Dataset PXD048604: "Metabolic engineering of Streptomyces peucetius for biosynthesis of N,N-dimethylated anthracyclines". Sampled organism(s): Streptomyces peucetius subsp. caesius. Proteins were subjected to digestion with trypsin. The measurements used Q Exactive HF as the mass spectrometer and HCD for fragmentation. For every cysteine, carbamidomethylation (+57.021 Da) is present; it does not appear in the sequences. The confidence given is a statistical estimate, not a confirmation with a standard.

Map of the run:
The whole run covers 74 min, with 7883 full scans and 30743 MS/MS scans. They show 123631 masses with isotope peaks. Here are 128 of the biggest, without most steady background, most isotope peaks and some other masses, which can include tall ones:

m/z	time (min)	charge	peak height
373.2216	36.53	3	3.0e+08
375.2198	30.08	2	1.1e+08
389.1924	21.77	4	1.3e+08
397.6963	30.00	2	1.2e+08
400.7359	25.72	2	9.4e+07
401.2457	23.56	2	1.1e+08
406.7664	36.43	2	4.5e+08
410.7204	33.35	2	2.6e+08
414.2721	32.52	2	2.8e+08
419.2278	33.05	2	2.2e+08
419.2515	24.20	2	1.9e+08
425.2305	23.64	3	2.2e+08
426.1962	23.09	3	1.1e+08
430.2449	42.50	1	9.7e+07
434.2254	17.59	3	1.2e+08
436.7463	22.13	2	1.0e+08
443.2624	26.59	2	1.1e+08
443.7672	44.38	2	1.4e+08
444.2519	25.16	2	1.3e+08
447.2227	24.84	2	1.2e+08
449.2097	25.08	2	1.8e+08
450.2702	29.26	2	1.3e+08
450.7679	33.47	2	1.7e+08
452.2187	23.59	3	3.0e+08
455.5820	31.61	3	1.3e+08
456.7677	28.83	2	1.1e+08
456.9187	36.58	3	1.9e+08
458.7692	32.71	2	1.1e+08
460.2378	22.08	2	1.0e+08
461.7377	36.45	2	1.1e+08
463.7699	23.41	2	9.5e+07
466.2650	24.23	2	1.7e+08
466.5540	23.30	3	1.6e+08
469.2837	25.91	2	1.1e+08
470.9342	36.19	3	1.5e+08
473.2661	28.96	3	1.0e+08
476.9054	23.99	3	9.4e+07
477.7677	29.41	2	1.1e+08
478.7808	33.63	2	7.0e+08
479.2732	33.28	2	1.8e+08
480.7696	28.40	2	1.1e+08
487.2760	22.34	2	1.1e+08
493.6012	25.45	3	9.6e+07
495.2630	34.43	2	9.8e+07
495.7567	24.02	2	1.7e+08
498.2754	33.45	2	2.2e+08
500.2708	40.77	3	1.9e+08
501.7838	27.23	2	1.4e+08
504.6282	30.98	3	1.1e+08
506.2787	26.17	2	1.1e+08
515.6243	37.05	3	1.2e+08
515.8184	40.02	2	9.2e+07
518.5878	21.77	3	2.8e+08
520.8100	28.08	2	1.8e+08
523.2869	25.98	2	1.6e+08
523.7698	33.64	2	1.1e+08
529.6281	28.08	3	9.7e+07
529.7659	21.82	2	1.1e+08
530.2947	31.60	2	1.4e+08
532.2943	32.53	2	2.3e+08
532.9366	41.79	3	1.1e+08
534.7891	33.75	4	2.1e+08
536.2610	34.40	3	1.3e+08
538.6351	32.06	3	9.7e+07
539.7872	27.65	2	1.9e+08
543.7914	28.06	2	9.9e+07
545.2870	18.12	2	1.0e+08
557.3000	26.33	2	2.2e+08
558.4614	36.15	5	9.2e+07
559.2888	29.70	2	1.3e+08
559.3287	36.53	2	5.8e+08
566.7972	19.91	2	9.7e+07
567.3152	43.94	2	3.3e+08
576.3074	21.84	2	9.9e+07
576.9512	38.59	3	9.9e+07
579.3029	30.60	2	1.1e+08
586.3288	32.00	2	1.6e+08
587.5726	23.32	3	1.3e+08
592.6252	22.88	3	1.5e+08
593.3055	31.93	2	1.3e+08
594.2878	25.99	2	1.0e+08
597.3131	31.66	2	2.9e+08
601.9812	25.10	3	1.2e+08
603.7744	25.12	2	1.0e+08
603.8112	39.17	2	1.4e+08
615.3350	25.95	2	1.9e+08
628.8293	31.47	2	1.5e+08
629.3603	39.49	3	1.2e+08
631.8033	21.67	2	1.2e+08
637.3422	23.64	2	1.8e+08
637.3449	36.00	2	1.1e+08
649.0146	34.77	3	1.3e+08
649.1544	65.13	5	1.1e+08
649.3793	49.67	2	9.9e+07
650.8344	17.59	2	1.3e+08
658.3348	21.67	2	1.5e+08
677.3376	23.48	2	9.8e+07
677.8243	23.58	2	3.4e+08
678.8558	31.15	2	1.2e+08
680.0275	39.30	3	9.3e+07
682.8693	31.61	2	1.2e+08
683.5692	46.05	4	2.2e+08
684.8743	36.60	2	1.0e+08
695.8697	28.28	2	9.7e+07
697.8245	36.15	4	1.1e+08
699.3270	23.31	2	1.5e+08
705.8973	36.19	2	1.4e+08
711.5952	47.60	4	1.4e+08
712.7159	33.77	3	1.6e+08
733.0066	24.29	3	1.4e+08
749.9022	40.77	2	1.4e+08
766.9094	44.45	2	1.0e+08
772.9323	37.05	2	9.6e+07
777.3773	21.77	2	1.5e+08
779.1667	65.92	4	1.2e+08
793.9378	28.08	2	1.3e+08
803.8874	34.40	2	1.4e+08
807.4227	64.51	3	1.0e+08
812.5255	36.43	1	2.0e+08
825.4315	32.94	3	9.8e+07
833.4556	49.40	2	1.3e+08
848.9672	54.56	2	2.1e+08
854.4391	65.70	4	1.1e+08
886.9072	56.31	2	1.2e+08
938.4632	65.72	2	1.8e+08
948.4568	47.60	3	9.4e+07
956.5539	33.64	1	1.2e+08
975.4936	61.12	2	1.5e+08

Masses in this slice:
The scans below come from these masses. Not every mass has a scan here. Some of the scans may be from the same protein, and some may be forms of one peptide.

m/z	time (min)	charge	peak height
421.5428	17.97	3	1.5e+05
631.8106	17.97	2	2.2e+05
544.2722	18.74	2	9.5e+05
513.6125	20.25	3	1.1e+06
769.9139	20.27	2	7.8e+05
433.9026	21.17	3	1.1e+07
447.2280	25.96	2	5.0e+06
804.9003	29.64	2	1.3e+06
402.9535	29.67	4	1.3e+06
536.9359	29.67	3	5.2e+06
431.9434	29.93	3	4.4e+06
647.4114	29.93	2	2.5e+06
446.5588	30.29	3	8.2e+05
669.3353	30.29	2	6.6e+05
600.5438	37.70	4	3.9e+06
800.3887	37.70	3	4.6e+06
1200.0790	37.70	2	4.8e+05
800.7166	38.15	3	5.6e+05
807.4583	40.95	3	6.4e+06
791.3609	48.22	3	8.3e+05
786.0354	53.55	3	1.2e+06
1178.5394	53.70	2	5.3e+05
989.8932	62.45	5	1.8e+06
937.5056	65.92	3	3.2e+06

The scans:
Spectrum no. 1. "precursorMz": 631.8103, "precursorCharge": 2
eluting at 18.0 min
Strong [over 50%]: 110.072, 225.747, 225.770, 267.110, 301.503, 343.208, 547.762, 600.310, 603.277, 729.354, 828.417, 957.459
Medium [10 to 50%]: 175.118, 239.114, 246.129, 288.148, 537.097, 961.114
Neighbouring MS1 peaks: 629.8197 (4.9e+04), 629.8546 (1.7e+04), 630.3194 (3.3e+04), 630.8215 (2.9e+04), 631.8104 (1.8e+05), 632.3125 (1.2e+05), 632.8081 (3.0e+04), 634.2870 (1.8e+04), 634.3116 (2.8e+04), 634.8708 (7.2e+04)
Best candidate: APHEVEAGEPAR
Probability: 0.98
Runners-up: -
Labelled peaks: 175.118 is y1, 343.208 is y3, 600.310 is y6, 729.354 is y7, 828.417 is y8, 957.459 is y9, 547.762 is y10²⁺, 288.148 is b3-H2O, 239.114 is int. HE-CO, 267.110 is int. HE, 110.072 is immonium H

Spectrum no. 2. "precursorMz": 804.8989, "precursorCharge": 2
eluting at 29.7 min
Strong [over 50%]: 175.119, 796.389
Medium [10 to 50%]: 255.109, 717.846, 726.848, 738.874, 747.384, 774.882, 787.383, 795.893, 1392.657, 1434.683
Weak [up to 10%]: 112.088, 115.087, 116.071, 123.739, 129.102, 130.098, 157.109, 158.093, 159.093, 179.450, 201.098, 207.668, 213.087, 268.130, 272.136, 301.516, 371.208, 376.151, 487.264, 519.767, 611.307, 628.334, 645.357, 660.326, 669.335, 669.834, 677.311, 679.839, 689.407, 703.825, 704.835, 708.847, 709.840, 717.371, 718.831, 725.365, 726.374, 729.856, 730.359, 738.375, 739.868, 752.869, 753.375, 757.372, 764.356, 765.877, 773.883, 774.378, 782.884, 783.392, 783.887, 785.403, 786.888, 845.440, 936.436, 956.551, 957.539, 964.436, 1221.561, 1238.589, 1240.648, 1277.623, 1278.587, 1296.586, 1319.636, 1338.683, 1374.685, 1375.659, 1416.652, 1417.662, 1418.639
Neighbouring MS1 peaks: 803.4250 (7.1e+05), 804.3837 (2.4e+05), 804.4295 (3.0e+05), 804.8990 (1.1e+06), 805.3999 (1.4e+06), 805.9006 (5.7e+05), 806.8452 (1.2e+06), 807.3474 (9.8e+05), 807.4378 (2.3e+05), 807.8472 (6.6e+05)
Best candidate: DRVTYEAEWAGRR
Probability: 0.99
Runners-up: -
Protein: GTPase Der (der, A0ABY6I2Y6)
Labelled peaks: 175.119 is y1, 645.357 is y5, 845.440 is y7, 1238.589 is y10, 669.335 is y11²⁺, 747.384 is y12²⁺, 272.136 is b2, 371.208 is b3, 764.356 is b6, 964.436 is b8, 1221.561 is b10, 1278.587 is b11, 1434.683 is b12, 717.846 is b12²⁺, 157.109 is y1-H2O, 158.093 is y1-NH3, 628.334 is y5-NH3, 757.372 is y6-NH3, 1319.636 is y11-H2O, 660.326 is y11-H2O²⁺, 738.375 is y12-H2O²⁺, 738.874 is y12-NH3²⁺, 255.109 is b2-NH3, 1416.652 is b12-H2O, 1417.662 is b12-NH3, 708.847 is b12-H2O²⁺, 795.893 is precursor-H2O²⁺, 796.389 is precursor-NH3²⁺, 112.088 is immonium R-NH3, 159.093 is immonium W, 669.834 is y11²⁺ isotope

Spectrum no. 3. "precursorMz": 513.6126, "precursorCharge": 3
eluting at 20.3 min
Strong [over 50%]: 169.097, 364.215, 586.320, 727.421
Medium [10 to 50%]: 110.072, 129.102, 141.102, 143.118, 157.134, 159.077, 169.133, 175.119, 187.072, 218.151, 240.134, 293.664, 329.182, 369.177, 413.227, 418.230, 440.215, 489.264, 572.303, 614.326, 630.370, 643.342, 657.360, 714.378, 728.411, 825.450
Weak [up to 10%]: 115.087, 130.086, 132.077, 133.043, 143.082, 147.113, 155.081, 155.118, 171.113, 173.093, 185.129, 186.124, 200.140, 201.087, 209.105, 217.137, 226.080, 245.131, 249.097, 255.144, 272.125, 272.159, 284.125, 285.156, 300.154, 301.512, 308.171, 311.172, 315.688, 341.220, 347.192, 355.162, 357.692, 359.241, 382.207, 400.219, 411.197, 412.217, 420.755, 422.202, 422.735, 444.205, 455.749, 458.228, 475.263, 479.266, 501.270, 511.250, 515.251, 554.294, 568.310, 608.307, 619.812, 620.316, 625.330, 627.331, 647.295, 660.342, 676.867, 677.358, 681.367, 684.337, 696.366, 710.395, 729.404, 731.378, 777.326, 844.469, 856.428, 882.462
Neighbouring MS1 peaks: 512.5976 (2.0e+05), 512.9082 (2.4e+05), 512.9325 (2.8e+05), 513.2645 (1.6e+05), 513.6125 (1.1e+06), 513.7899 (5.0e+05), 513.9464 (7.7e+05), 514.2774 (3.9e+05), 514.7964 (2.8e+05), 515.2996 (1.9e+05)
Best candidate: KAETAAAAPAAPAAEAK
Probability: 0.99
Runners-up: -
Labelled peaks: 147.113 is y1, 218.151 is y2, 347.192 is y3, 418.230 is y4, 489.264 is y5, 586.320 is y6, 293.664 is y6²⁺, 657.360 is y7, 825.450 is y9, 413.227 is y9²⁺, 200.140 is b2, 329.182 is b3, 501.270 is b5, 572.303 is b6, 643.342 is b7, 714.378 is b8, 357.692 is b8²⁺, 882.462 is b10, 129.102 is y1-H2O, 130.086 is y1-NH3, 400.219 is y4-H2O, 568.310 is y6-H2O, 475.263 is y11-H2O²⁺, 311.172 is b3-H2O, 412.217 is b4-H2O, 554.294 is b6-H2O, 625.330 is b7-H2O, 696.366 is b8-H2O, 240.134 is int. AAP, 272.125 is int. AAE, 285.156 is int. AAAA, 369.177 is int. PAAE, 440.215 is int. PAAEA

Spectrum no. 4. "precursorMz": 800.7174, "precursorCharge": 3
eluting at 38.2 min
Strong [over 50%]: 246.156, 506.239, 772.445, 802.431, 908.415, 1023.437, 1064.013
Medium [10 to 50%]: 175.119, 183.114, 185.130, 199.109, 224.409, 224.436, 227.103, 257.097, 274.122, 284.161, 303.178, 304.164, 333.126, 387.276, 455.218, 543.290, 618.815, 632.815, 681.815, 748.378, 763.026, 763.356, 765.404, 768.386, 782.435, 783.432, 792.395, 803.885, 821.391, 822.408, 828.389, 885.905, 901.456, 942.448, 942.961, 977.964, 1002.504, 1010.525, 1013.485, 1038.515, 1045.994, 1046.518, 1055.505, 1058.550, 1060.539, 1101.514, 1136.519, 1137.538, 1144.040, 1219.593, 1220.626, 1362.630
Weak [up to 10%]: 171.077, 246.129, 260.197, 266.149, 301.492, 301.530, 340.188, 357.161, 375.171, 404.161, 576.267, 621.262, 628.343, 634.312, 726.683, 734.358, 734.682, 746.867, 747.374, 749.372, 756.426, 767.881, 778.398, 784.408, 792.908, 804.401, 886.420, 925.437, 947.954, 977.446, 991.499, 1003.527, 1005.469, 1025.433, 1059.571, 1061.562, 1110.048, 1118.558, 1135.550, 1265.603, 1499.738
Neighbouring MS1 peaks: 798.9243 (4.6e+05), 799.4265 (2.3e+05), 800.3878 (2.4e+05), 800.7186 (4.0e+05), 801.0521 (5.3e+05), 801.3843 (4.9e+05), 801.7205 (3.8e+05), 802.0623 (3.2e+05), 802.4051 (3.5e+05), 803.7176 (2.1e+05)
Best candidate: ICTAALDRHPELN[Deamidated]STVDMEAR
Probability: 0.99
Runners-up: -
Labelled peaks: 175.119 is y1, 246.156 is y2, 506.239 is y4, 621.262 is y5, 821.391 is y7, 908.415 is y8, 1023.437 is y9, 1136.519 is y10, 1362.630 is y12, 681.815 is y12²⁺, 828.389 is y14²⁺, 885.905 is y15²⁺, 942.448 is y16²⁺, 977.964 is y17²⁺, 1064.013 is y19²⁺, 1144.040 is y20²⁺, 274.122 is b2, 375.171 is b3, 901.456 is b8, 1038.515 is b9, 1135.550 is b10, 632.815 is b11²⁺, 746.867 is b13²⁺, 947.954 is b17²⁺, 1013.485 is b18²⁺, 1055.505 is y19-NH3²⁺, 357.161 is b3-H2O, 1118.558 is b10-NH3, 246.129 is a2, 1010.525 is a9, 185.130 is int. AL, 199.109 is int. PE-CO, 227.103 is int. PE, 333.126 is int. CTA, 340.188 is int. PEL, 404.161 is int. CTAA, 747.374 is b13²⁺ isotope

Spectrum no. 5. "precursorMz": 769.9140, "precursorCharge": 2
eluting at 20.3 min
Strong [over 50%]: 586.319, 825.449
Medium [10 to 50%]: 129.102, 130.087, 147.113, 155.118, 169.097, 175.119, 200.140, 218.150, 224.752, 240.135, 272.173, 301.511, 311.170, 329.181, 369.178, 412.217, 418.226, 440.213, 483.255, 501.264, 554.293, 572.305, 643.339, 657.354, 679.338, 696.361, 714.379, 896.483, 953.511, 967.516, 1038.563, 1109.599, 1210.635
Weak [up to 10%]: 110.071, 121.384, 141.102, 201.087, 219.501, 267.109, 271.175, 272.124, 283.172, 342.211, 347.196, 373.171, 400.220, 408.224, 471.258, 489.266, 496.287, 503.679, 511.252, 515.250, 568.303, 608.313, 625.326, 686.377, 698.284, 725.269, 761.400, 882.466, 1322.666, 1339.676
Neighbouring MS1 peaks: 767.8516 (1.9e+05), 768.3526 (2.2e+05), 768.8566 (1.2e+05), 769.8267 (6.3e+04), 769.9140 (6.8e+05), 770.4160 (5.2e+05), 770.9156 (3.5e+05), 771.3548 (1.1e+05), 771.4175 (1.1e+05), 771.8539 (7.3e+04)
The same neutral mass as scan 3, at another charge and at about the same time. The peaks in common include that scan's y1, y2, y3, y4, y5, y6, y7 and y9.
Best candidate: KAETAAAAPAAPAAEAK
Probability: 0.99
Runners-up: -
Labelled peaks: 147.113 is y1, 218.150 is y2, 347.196 is y3, 418.226 is y4, 489.266 is y5, 586.319 is y6, 657.354 is y7, 825.449 is y9, 896.483 is y10, 967.516 is y11, 1038.563 is y12, 1109.599 is y13, 1210.635 is y14, 1339.676 is y15, 200.140 is b2, 329.181 is b3, 501.264 is b5, 572.305 is b6, 643.339 is b7, 714.379 is b8, 882.466 is b10, 953.511 is b11, 129.102 is y1-H2O, 130.087 is y1-NH3, 400.220 is y4-H2O, 471.258 is y5-H2O, 568.303 is y6-H2O, 1322.666 is y15-NH3, 311.170 is b3-H2O, 412.217 is b4-H2O, 483.255 is b5-H2O, 554.293 is b6-H2O, 625.326 is b7-H2O, 696.361 is b8-H2O, 761.400 is precursor-NH3²⁺, 141.102 is int. AP-CO, 169.097 is int. AP, 201.087 is int. AE, 240.135 is int. AAP, 272.124 is int. AAE, 369.178 is int. PAAE, 373.171 is int. AETA, 408.224 is int. PAAPA, 440.213 is int. PAAEA

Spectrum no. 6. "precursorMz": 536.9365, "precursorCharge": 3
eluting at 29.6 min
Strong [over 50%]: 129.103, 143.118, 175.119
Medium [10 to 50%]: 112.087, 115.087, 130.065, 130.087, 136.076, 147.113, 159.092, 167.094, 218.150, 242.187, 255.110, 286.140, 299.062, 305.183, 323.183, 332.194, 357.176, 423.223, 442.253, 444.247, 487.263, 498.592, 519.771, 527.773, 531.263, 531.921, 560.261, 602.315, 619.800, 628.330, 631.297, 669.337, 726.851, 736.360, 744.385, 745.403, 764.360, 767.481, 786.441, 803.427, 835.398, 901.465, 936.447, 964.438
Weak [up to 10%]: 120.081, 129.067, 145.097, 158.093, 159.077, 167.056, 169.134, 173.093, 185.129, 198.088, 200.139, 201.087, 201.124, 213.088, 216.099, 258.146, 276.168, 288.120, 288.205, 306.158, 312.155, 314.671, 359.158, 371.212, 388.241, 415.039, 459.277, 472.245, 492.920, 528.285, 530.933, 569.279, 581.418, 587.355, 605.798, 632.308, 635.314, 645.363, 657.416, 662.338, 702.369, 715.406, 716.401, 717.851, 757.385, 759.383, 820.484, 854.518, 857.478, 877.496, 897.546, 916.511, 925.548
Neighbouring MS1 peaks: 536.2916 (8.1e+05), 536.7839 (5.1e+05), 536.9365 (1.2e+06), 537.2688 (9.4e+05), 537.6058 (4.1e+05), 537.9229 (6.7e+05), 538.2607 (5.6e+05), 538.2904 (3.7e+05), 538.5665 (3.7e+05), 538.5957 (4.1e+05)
The same neutral mass as scan 2, at another charge and at about the same time. The peaks in common include scan 2's b6, b8, b12²⁺, y1, y5 and y11²⁺.
Best candidate: DRVTYEAEWAGRR
Probability: 0.99
Runners-up: -
Protein: GTPase Der (der, A0ABY6I2Y6)
Labelled peaks: 175.119 is y1, 388.241 is y3, 459.277 is y4, 645.363 is y5, 323.183 is y5²⁺, 423.223 is y7²⁺, 569.279 is y9²⁺, 619.800 is y10²⁺, 669.337 is y11²⁺, 498.592 is y12³⁺, 472.245 is b4, 635.314 is b5, 764.360 is b6, 835.398 is b7, 964.438 is b8, 717.851 is b12²⁺, 158.093 is y1-NH3, 371.212 is y3-NH3, 442.253 is y4-NH3, 628.330 is y5-NH3, 314.671 is y5-NH3²⁺, 757.385 is y6-NH3, 560.261 is y9-H2O²⁺, 255.110 is b2-NH3, 736.360 is a6, 936.447 is a8, 530.933 is precursor-H2O³⁺, 531.263 is precursor-NH3³⁺, 112.087 is immonium R-NH3, 136.076 is immonium Y, 159.092 is immonium W
Probably mixed in: RVVLLADSAK (2+, m/z 536.33): 147.113 is y1, 218.150 is y2, 305.183 is y3, 581.418 is b5, 767.481 is b7, 925.548 is b9

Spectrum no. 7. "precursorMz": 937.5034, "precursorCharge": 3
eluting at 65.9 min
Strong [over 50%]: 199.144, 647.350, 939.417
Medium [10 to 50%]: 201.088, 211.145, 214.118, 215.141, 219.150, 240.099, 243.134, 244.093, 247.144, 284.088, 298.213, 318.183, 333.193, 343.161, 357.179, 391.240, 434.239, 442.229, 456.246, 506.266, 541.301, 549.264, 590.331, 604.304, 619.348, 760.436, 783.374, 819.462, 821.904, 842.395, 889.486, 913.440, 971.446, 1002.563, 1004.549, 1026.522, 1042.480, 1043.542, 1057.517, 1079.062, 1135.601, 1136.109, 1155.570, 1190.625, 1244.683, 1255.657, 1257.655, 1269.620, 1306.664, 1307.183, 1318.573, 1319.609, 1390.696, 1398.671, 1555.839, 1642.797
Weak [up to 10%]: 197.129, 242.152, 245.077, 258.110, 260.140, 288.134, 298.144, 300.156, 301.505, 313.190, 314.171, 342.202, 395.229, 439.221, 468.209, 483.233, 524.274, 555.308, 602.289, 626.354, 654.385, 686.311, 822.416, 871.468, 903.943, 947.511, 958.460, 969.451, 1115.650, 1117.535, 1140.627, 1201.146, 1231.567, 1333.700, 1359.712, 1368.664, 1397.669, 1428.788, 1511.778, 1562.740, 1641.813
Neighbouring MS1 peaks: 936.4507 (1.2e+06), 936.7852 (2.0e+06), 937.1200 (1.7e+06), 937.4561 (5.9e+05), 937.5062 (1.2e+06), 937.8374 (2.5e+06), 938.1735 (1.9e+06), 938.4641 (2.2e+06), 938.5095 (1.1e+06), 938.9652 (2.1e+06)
Best candidate: VVVNELAGTTRDPVDELIELGGVTWK
Probability: 0.70
Runners-up: VVVNEIAGTTRDPVDELIELGGVTWK, 0.25
Protein: GTPase Der (der, A0ABY6I2Y6)
Labelled peaks under the best match: 333.193 is y2, 434.239 is y3, 590.331 is y5, 647.350 is y6, 760.436 is y7, 889.486 is y8, 1002.563 is y9, 1115.650 is y10, 1244.683 is y11, 1359.712 is y12, 1555.839 is y14, 1043.542 is y19²⁺, 1079.062 is y20²⁺, 1135.601 is y21²⁺, 1306.664 is y24²⁺, 199.144 is b2, 298.213 is b3, 541.301 is b5, 654.385 is b6, 1140.627 is b11, 1255.657 is b12, 871.468 is y8-H2O, 395.229 is b4-NH3, 524.274 is b5-NH3, 214.118 is int. GGV, 242.152 is int. LAG, 300.156 is int. ELG, 343.161 is int. VNE, 357.179 is int. NEL, 442.229 is int. VVNE, 456.246 is int. VNEL, 1136.109 is y21²⁺ isotope
Probably mixed in: ALEGDAEWGQTVLDLMK (2+, m/z 938.46): 314.171 is b3, 391.240 is y3, 506.266 is y4, 619.348 is y5, 819.462 is y7, 1004.549 is y9, 1190.625 is y10, 1390.696 is y12

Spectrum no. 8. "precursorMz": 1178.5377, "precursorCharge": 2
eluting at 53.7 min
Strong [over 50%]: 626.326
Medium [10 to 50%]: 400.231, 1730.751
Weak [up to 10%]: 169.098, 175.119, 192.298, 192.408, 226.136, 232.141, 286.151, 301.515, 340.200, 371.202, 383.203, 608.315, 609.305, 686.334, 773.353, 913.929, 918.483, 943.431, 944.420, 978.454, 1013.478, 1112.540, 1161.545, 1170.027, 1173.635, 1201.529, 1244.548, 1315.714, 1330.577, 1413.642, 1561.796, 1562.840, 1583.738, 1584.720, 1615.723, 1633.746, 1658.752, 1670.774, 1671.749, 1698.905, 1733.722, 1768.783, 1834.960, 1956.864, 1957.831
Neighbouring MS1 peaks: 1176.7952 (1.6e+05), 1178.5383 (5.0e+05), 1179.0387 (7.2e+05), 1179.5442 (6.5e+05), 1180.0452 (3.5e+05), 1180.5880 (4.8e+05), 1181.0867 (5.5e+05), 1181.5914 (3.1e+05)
Best candidate: VWDERSPLEWDMADPEPAGR
Probability: 0.99
Runners-up: -
Labelled peaks: 175.119 is y1, 232.141 is y2, 400.231 is y4, 626.326 is y6, 943.431 is y9, 1244.548 is y11, 1583.738 is y14, 913.929 is y16²⁺, 978.454 is y17²⁺, 286.151 is b2, 686.334 is b5, 773.353 is b6, 1112.540 is b9, 1413.642 is b11, 1615.723 is b13, 1730.751 is b14, 1956.864 is b16, 383.203 is y4-NH3, 608.315 is y6-H2O, 609.305 is y6-NH3, 1170.027 is precursor-NH3²⁺, 169.098 is int. PA

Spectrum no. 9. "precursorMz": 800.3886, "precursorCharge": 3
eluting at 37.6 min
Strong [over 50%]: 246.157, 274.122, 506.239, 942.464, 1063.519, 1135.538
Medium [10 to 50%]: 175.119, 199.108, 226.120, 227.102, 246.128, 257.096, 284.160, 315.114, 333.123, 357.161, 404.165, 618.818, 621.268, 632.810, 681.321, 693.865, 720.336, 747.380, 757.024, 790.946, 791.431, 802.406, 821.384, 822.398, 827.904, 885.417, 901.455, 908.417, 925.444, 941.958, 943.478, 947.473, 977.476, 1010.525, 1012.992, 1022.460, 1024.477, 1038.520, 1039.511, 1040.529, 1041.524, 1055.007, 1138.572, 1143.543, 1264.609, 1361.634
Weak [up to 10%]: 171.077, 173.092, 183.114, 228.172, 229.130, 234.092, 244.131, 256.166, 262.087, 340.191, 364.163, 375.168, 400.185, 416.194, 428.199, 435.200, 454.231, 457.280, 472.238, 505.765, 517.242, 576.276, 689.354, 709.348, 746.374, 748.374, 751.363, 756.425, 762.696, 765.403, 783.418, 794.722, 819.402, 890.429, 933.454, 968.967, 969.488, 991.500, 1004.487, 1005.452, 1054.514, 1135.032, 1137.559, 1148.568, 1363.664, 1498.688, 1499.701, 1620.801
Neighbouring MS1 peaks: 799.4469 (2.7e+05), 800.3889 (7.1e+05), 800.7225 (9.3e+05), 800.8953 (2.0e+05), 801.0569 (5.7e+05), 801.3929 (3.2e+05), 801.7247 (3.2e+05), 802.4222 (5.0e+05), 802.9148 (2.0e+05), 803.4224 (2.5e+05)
Against scan 4, this peptide measures about 0.99 Da lighter. Recurring here: scan 4's b9, b11²⁺, y1, y2, y4, y5, y7 and y8. Shifted by that mass, divided by the ion's charge: scan 4's b13²⁺ to 746.374, b17²⁺ to 947.473, b18²⁺ to 1012.992, y9 to 1022.460, y10 to 1135.538.
Best candidate: ICTAALDRHPELNSTVDMEAR
Probability: 0.99
Runners-up: -
Labelled peaks: 175.119 is y1, 246.157 is y2, 506.239 is y4, 621.268 is y5, 720.336 is y6, 821.384 is y7, 908.417 is y8, 1022.460 is y9, 1135.538 is y10, 1361.634 is y12, 681.321 is y12²⁺, 1498.688 is y13, 827.904 is y14²⁺, 885.417 is y15²⁺, 941.958 is y16²⁺, 977.476 is y17²⁺, 1063.519 is y19²⁺, 709.348 is y19³⁺, 1143.543 is y20²⁺, 762.696 is y20³⁺, 274.122 is b2, 375.168 is b3, 517.242 is b5, 901.455 is b8, 1038.520 is b9, 1264.609 is b11, 632.810 is b11²⁺, 689.354 is b12²⁺, 746.374 is b13²⁺, 947.473 is b17²⁺, 1012.992 is b18²⁺, 229.130 is y2-NH3, 933.454 is y16-NH3²⁺, 968.967 is y17-NH3²⁺, 1054.514 is y19-H2O²⁺, 1055.007 is y19-NH3²⁺, 1135.032 is y20-NH3²⁺, 357.161 is b3-H2O, 428.199 is b4-H2O, 246.128 is a2, 1010.525 is a9, 794.722 is precursor-NH3³⁺, 173.092 is int. TA, 199.108 is int. PE-CO, 226.120 is int. TAA-H2O, 227.102 is int. PE, 234.092 is int. CT-CO, 244.131 is int. TAA, 256.166 is int. AAL, 262.087 is int. CT, 315.114 is int. CTA-H2O, 333.123 is int. CTA, 364.163 is int. HPE, 454.231 is int. PELN, 942.464 is y16²⁺ isotope, 1499.701 is y13 isotope

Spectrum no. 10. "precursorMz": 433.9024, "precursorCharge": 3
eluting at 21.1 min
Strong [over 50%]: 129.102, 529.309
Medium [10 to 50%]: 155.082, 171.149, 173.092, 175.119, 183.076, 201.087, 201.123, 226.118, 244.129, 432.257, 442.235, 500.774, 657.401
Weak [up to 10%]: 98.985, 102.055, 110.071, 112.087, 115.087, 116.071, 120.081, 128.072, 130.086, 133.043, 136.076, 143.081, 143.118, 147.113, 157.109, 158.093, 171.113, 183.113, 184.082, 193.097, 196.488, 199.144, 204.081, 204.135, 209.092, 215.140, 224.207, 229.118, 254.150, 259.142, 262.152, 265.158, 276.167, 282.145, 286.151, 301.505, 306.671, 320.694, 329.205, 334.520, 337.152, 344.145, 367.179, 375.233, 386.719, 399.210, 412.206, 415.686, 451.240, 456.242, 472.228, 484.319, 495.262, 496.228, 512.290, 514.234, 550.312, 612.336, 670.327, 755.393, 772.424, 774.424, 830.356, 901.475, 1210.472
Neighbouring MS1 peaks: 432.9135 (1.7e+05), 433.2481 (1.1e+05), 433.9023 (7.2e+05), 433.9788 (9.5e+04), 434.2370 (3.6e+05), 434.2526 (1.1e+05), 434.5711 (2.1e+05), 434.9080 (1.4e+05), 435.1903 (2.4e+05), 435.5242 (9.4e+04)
Best candidate: EAVVEDKPGVTR
Probability: 0.99
Runners-up: -
Protein: GTPase Der (der, A0ABY6I2Y6)
Labelled peaks: 175.119 is y1, 276.167 is y2, 375.233 is y3, 432.257 is y4, 529.309 is y5, 265.158 is y5²⁺, 657.401 is y6, 329.205 is y6²⁺, 772.424 is y7, 386.719 is y7²⁺, 901.475 is y8, 451.240 is y8²⁺, 500.774 is y9²⁺, 550.312 is y10²⁺, 201.087 is b2, 157.109 is y1-H2O, 158.093 is y1-NH3, 259.142 is y2-NH3, 512.290 is y5-NH3, 320.694 is y6-NH3²⁺, 442.235 is y8-H2O²⁺, 183.076 is b2-H2O, 282.145 is b3-H2O, 102.055 is a1, 173.092 is a2, 143.118 is int. AV-CO, 155.082 is int. PG, 171.113 is int. AV, 171.149 is int. VV-CO, 183.113 is int. VT-H2O, 199.144 is int. VV, 201.123 is int. VT, 229.118 is int. VE, 244.129 is int. DK, 254.150 is int. PGV, 344.145 is int. VED, 112.087 is immonium R-NH3

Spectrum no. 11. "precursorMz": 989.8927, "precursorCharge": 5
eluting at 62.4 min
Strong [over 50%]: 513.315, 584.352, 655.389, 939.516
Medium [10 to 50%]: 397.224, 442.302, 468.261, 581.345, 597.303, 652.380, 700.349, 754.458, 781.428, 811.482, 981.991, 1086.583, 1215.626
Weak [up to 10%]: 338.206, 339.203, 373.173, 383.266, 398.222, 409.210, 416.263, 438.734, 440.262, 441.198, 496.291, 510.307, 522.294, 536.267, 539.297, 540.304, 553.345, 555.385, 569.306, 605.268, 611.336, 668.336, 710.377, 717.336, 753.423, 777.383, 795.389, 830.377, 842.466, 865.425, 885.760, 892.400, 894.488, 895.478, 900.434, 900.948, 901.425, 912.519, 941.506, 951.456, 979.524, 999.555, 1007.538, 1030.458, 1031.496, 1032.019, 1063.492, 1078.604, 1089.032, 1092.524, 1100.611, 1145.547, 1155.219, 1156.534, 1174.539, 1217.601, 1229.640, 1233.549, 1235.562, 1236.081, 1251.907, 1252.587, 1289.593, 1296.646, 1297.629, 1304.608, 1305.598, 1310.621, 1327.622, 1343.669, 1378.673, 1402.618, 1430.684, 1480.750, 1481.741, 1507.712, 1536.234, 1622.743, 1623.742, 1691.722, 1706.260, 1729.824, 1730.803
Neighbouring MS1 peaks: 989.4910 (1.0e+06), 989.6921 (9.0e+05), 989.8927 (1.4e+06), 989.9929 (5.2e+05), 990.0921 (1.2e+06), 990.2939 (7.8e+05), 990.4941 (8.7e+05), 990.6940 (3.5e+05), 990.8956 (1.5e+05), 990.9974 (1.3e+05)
Best candidate: not identified

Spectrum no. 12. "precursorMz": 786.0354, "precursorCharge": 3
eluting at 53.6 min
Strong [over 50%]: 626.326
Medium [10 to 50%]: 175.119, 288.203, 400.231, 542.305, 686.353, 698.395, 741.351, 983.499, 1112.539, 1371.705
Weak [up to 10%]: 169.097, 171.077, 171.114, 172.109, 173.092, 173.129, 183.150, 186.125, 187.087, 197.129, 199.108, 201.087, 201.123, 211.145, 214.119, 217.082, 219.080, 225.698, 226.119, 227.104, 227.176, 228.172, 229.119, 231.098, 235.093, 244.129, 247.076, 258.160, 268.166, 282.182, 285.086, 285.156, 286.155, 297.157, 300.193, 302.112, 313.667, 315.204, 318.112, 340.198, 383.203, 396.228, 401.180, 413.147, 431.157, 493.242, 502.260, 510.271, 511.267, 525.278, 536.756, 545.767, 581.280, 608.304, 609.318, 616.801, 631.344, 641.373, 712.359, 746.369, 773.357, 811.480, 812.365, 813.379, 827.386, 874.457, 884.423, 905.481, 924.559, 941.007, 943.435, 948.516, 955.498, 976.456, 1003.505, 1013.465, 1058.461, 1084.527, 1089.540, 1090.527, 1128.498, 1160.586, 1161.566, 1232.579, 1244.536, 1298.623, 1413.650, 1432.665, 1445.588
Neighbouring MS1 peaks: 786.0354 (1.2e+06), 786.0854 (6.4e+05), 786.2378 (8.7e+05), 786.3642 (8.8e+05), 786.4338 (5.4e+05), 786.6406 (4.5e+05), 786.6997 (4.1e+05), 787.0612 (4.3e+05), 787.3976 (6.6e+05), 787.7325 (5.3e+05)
The same neutral mass as scan 8, at another charge and at about the same time. Shared peaks include that scan's b6, b9, b11, y1, y4, y6, y9 and y11.
Best candidate: VWDERSPLEWDMADPEPAGR
Probability: 0.90
Runners-up: -
Labelled peaks: 175.119 is y1, 400.231 is y4, 626.326 is y6, 313.667 is y6²⁺, 741.351 is y7, 943.435 is y9, 1058.461 is y10, 1244.536 is y11, 286.155 is b2, 401.180 is b3, 773.357 is b6, 983.499 is b8, 1112.539 is b9, 1298.623 is b10, 1413.650 is b11, 383.203 is y4-NH3, 511.267 is y5-H2O, 258.160 is a2, 955.498 is a8, 226.119 is int. PAG, 318.112 is int. DMA, 413.147 is int. WDE-H2O, 431.157 is int. WDE

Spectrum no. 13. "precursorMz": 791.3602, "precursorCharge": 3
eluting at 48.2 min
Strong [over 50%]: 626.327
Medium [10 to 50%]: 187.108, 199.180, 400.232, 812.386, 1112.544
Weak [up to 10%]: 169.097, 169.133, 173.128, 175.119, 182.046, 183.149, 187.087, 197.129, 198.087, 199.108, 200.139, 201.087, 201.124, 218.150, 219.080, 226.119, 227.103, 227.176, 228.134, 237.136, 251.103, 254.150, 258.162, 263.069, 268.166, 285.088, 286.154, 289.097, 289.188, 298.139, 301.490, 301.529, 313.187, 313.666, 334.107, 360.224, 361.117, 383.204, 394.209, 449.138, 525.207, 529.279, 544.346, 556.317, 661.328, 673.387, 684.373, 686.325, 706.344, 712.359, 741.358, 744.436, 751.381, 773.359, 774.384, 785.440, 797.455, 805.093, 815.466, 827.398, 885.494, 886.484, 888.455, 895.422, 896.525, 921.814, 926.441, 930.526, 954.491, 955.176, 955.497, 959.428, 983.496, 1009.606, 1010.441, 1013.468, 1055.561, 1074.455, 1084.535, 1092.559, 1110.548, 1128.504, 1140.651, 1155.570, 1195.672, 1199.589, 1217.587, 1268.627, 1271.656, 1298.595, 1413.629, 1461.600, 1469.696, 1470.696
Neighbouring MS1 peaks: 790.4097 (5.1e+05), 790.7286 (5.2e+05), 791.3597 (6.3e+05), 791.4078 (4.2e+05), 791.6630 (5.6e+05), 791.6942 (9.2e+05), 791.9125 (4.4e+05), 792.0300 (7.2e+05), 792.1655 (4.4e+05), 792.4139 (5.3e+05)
Against scan 12, this peptide measures about 15.97 Da heavier. The peaks in common include that scan's b8, b9, b11, y1, y4, y6, y6²⁺ and y7. Shifted by that mass: that scan's y9 to 959.428, y10 to 1074.455.
Best candidate: VWDERSPLEWDM[Oxidation]ADPEPAGR
Probability: 0.99
Runners-up: -
Labelled peaks: 175.119 is y1, 400.232 is y4, 529.279 is y5, 626.327 is y6, 313.666 is y6²⁺, 741.358 is y7, 812.386 is y8, 959.428 is y9, 1074.455 is y10, 286.154 is b2, 686.325 is b5, 773.359 is b6, 983.496 is b8, 1112.544 is b9, 1413.629 is b11, 383.204 is y4-NH3, 895.422 is y9-CH4SO, 1128.504 is y19-NH3²⁺, 258.162 is a2, 955.497 is a8, 226.119 is int. PAG, 298.139 is int. EPA, 334.107 is int. DM[Oxidation]A

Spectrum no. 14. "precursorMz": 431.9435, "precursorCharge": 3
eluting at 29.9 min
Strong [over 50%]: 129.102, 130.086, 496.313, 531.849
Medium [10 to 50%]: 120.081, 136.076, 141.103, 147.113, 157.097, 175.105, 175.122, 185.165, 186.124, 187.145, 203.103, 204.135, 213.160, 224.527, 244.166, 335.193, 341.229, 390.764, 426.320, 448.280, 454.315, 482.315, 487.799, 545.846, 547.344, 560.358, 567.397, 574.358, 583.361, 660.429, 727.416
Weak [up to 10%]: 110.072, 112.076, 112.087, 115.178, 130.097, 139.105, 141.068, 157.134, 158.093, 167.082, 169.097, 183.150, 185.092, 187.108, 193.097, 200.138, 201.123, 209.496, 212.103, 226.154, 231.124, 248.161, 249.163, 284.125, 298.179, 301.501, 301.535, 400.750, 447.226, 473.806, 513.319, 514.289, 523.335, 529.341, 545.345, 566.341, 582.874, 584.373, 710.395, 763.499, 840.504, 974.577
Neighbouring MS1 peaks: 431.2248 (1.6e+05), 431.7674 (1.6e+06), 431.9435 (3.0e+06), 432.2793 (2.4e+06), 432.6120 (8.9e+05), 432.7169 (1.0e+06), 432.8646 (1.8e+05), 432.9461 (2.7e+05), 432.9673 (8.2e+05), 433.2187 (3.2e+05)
Best candidate: RIALIGRPNVGK
Probability: 0.99
Runners-up: -
Protein: GTPase Der (der, A0ABY6I2Y6)
Labelled peaks: 147.113 is y1, 204.135 is y2, 727.416 is y7, 840.504 is y8, 341.229 is b3, 454.315 is b4, 567.397 is b5, 390.764 is b7²⁺, 496.313 is b9²⁺, 545.846 is b10²⁺, 574.358 is b11²⁺, 129.102 is y1-H2O, 130.086 is y1-NH3, 186.124 is y2-H2O, 187.108 is y2-NH3, 710.395 is y7-NH3, 763.499 is b7-NH3, 487.799 is b9-NH3²⁺, 426.320 is a4, 112.087 is immonium R-NH3
Probably mixed in: TTIVLSTK (2+, m/z 431.77): 203.103 is b2, 248.161 is y2, 335.193 is y3, 448.280 is y4, 547.344 is y5, 660.429 is y6

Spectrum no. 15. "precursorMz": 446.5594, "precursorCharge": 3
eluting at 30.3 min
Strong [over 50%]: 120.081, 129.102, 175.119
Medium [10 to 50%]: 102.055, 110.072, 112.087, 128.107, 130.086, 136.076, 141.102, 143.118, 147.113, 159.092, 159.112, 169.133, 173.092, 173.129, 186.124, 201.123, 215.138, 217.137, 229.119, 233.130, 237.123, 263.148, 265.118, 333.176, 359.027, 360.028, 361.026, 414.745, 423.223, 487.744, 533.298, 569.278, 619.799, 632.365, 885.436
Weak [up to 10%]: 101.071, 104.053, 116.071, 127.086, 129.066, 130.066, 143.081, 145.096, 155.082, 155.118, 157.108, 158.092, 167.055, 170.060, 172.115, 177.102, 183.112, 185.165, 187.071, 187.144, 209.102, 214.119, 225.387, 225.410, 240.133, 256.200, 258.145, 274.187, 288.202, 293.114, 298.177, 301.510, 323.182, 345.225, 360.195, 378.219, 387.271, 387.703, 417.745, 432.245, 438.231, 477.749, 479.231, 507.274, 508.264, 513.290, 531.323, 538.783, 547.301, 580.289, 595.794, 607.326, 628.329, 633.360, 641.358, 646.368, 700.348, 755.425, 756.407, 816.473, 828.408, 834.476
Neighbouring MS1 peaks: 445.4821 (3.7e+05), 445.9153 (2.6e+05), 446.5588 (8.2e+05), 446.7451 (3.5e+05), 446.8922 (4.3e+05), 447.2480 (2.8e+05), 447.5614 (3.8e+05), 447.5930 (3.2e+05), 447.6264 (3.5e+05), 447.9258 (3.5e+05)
Compared with scan 6, the neutral mass is about 271.13 Da lighter. Recurring here: scan 6's y1, y5²⁺, y7²⁺, y9²⁺ and y10²⁺.
Best candidate: VTYEAEWAGRR
Probability: 0.99
Runners-up: -
Protein: GTPase Der (der, A0ABY6I2Y6)
Labelled peaks: 175.119 is y1, 323.182 is y5²⁺, 387.703 is y6²⁺, 423.223 is y7²⁺, 487.744 is y8²⁺, 569.278 is y9²⁺, 619.799 is y10²⁺, 201.123 is b2, 157.108 is y1-H2O, 158.092 is y1-NH3, 628.329 is y5-NH3, 828.408 is y7-NH3, 479.231 is y8-NH3²⁺, 183.112 is b2-H2O, 173.129 is a2, 102.055 is immonium E, 112.087 is immonium R-NH3, 136.076 is immonium Y, 159.092 is immonium W

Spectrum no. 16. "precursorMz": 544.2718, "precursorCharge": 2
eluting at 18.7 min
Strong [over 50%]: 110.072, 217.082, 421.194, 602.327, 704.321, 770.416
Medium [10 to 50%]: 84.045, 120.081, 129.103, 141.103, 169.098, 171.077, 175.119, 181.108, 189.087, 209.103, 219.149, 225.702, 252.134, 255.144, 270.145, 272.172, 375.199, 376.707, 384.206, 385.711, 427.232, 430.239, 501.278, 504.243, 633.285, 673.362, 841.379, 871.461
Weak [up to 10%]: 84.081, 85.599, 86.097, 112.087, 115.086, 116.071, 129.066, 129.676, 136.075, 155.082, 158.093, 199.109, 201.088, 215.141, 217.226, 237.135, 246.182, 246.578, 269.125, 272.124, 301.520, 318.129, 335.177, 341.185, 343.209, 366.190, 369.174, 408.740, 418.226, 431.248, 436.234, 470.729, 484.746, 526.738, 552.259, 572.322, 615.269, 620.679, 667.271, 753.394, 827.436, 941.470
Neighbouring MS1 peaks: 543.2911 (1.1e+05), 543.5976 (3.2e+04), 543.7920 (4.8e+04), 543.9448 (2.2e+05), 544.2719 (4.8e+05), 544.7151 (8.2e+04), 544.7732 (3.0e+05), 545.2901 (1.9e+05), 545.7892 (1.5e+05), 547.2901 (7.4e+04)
Best candidate: TDTPATASAPR
Probability: 0.99
Runners-up: -
Labelled peaks: 175.119 is y1, 272.172 is y2, 343.209 is y3, 430.239 is y4, 501.278 is y5, 602.327 is y6, 673.362 is y7, 770.416 is y8, 385.711 is y8²⁺, 871.461 is y9, 436.234 is y9²⁺, 217.082 is b2, 318.129 is b3, 158.093 is y1-NH3, 255.144 is y2-NH3, 753.394 is y8-NH3, 376.707 is y8-H2O²⁺, 427.232 is y9-H2O²⁺, 484.746 is y10-H2O²⁺, 189.087 is a2, 141.103 is int. PA-CO, 169.098 is int. PA, 199.109 is int. TP, 252.134 is int. TPA-H2O, 270.145 is int. TPA, 341.185 is int. PATA, 112.087 is immonium R-NH3

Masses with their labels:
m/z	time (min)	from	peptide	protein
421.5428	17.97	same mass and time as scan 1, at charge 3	APHEVEAGEPAR	-
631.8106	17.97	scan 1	APHEVEAGEPAR	-
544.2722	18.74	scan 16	TDTPATASAPR	-
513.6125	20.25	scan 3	KAETAAAAPAAPAAEAK	-
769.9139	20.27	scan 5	KAETAAAAPAAPAAEAK	-
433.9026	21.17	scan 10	EAVVEDKPGVTR	der
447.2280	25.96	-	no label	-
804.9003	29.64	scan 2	DRVTYEAEWAGRR	der
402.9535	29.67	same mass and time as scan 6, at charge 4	DRVTYEAEWAGRR	der
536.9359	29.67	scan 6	DRVTYEAEWAGRR	der
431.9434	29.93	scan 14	RIALIGRPNVGK	der
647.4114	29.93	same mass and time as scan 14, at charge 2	RIALIGRPNVGK	der
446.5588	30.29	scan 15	VTYEAEWAGRR	der
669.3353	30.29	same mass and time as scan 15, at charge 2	VTYEAEWAGRR	der
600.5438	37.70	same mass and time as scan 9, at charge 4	ICTAALDRHPELNSTVDMEAR	-
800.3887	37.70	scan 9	ICTAALDRHPELNSTVDMEAR	-
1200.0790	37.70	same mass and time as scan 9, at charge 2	ICTAALDRHPELNSTVDMEAR	-
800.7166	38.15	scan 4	ICTAALDRHPELN[Deamidated]STVDMEAR	-
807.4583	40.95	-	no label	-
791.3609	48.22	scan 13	VWDERSPLEWDM[Oxidation]ADPEPAGR	-
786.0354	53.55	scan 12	VWDERSPLEWDMADPEPAGR	-
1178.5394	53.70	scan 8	VWDERSPLEWDMADPEPAGR	-
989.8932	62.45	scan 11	no label	-
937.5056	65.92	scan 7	VVVNELAGTTRDPVDELIELGGVTWK (I or L uncertain)	der

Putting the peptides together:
- Scans 2, 6, 7, 10, 14 and 15: 5 peptides of GTPase Der (der, A0ABY6I2Y6). These scans cover residues 69-93, 221-232 and 245-270 of its 482 residues.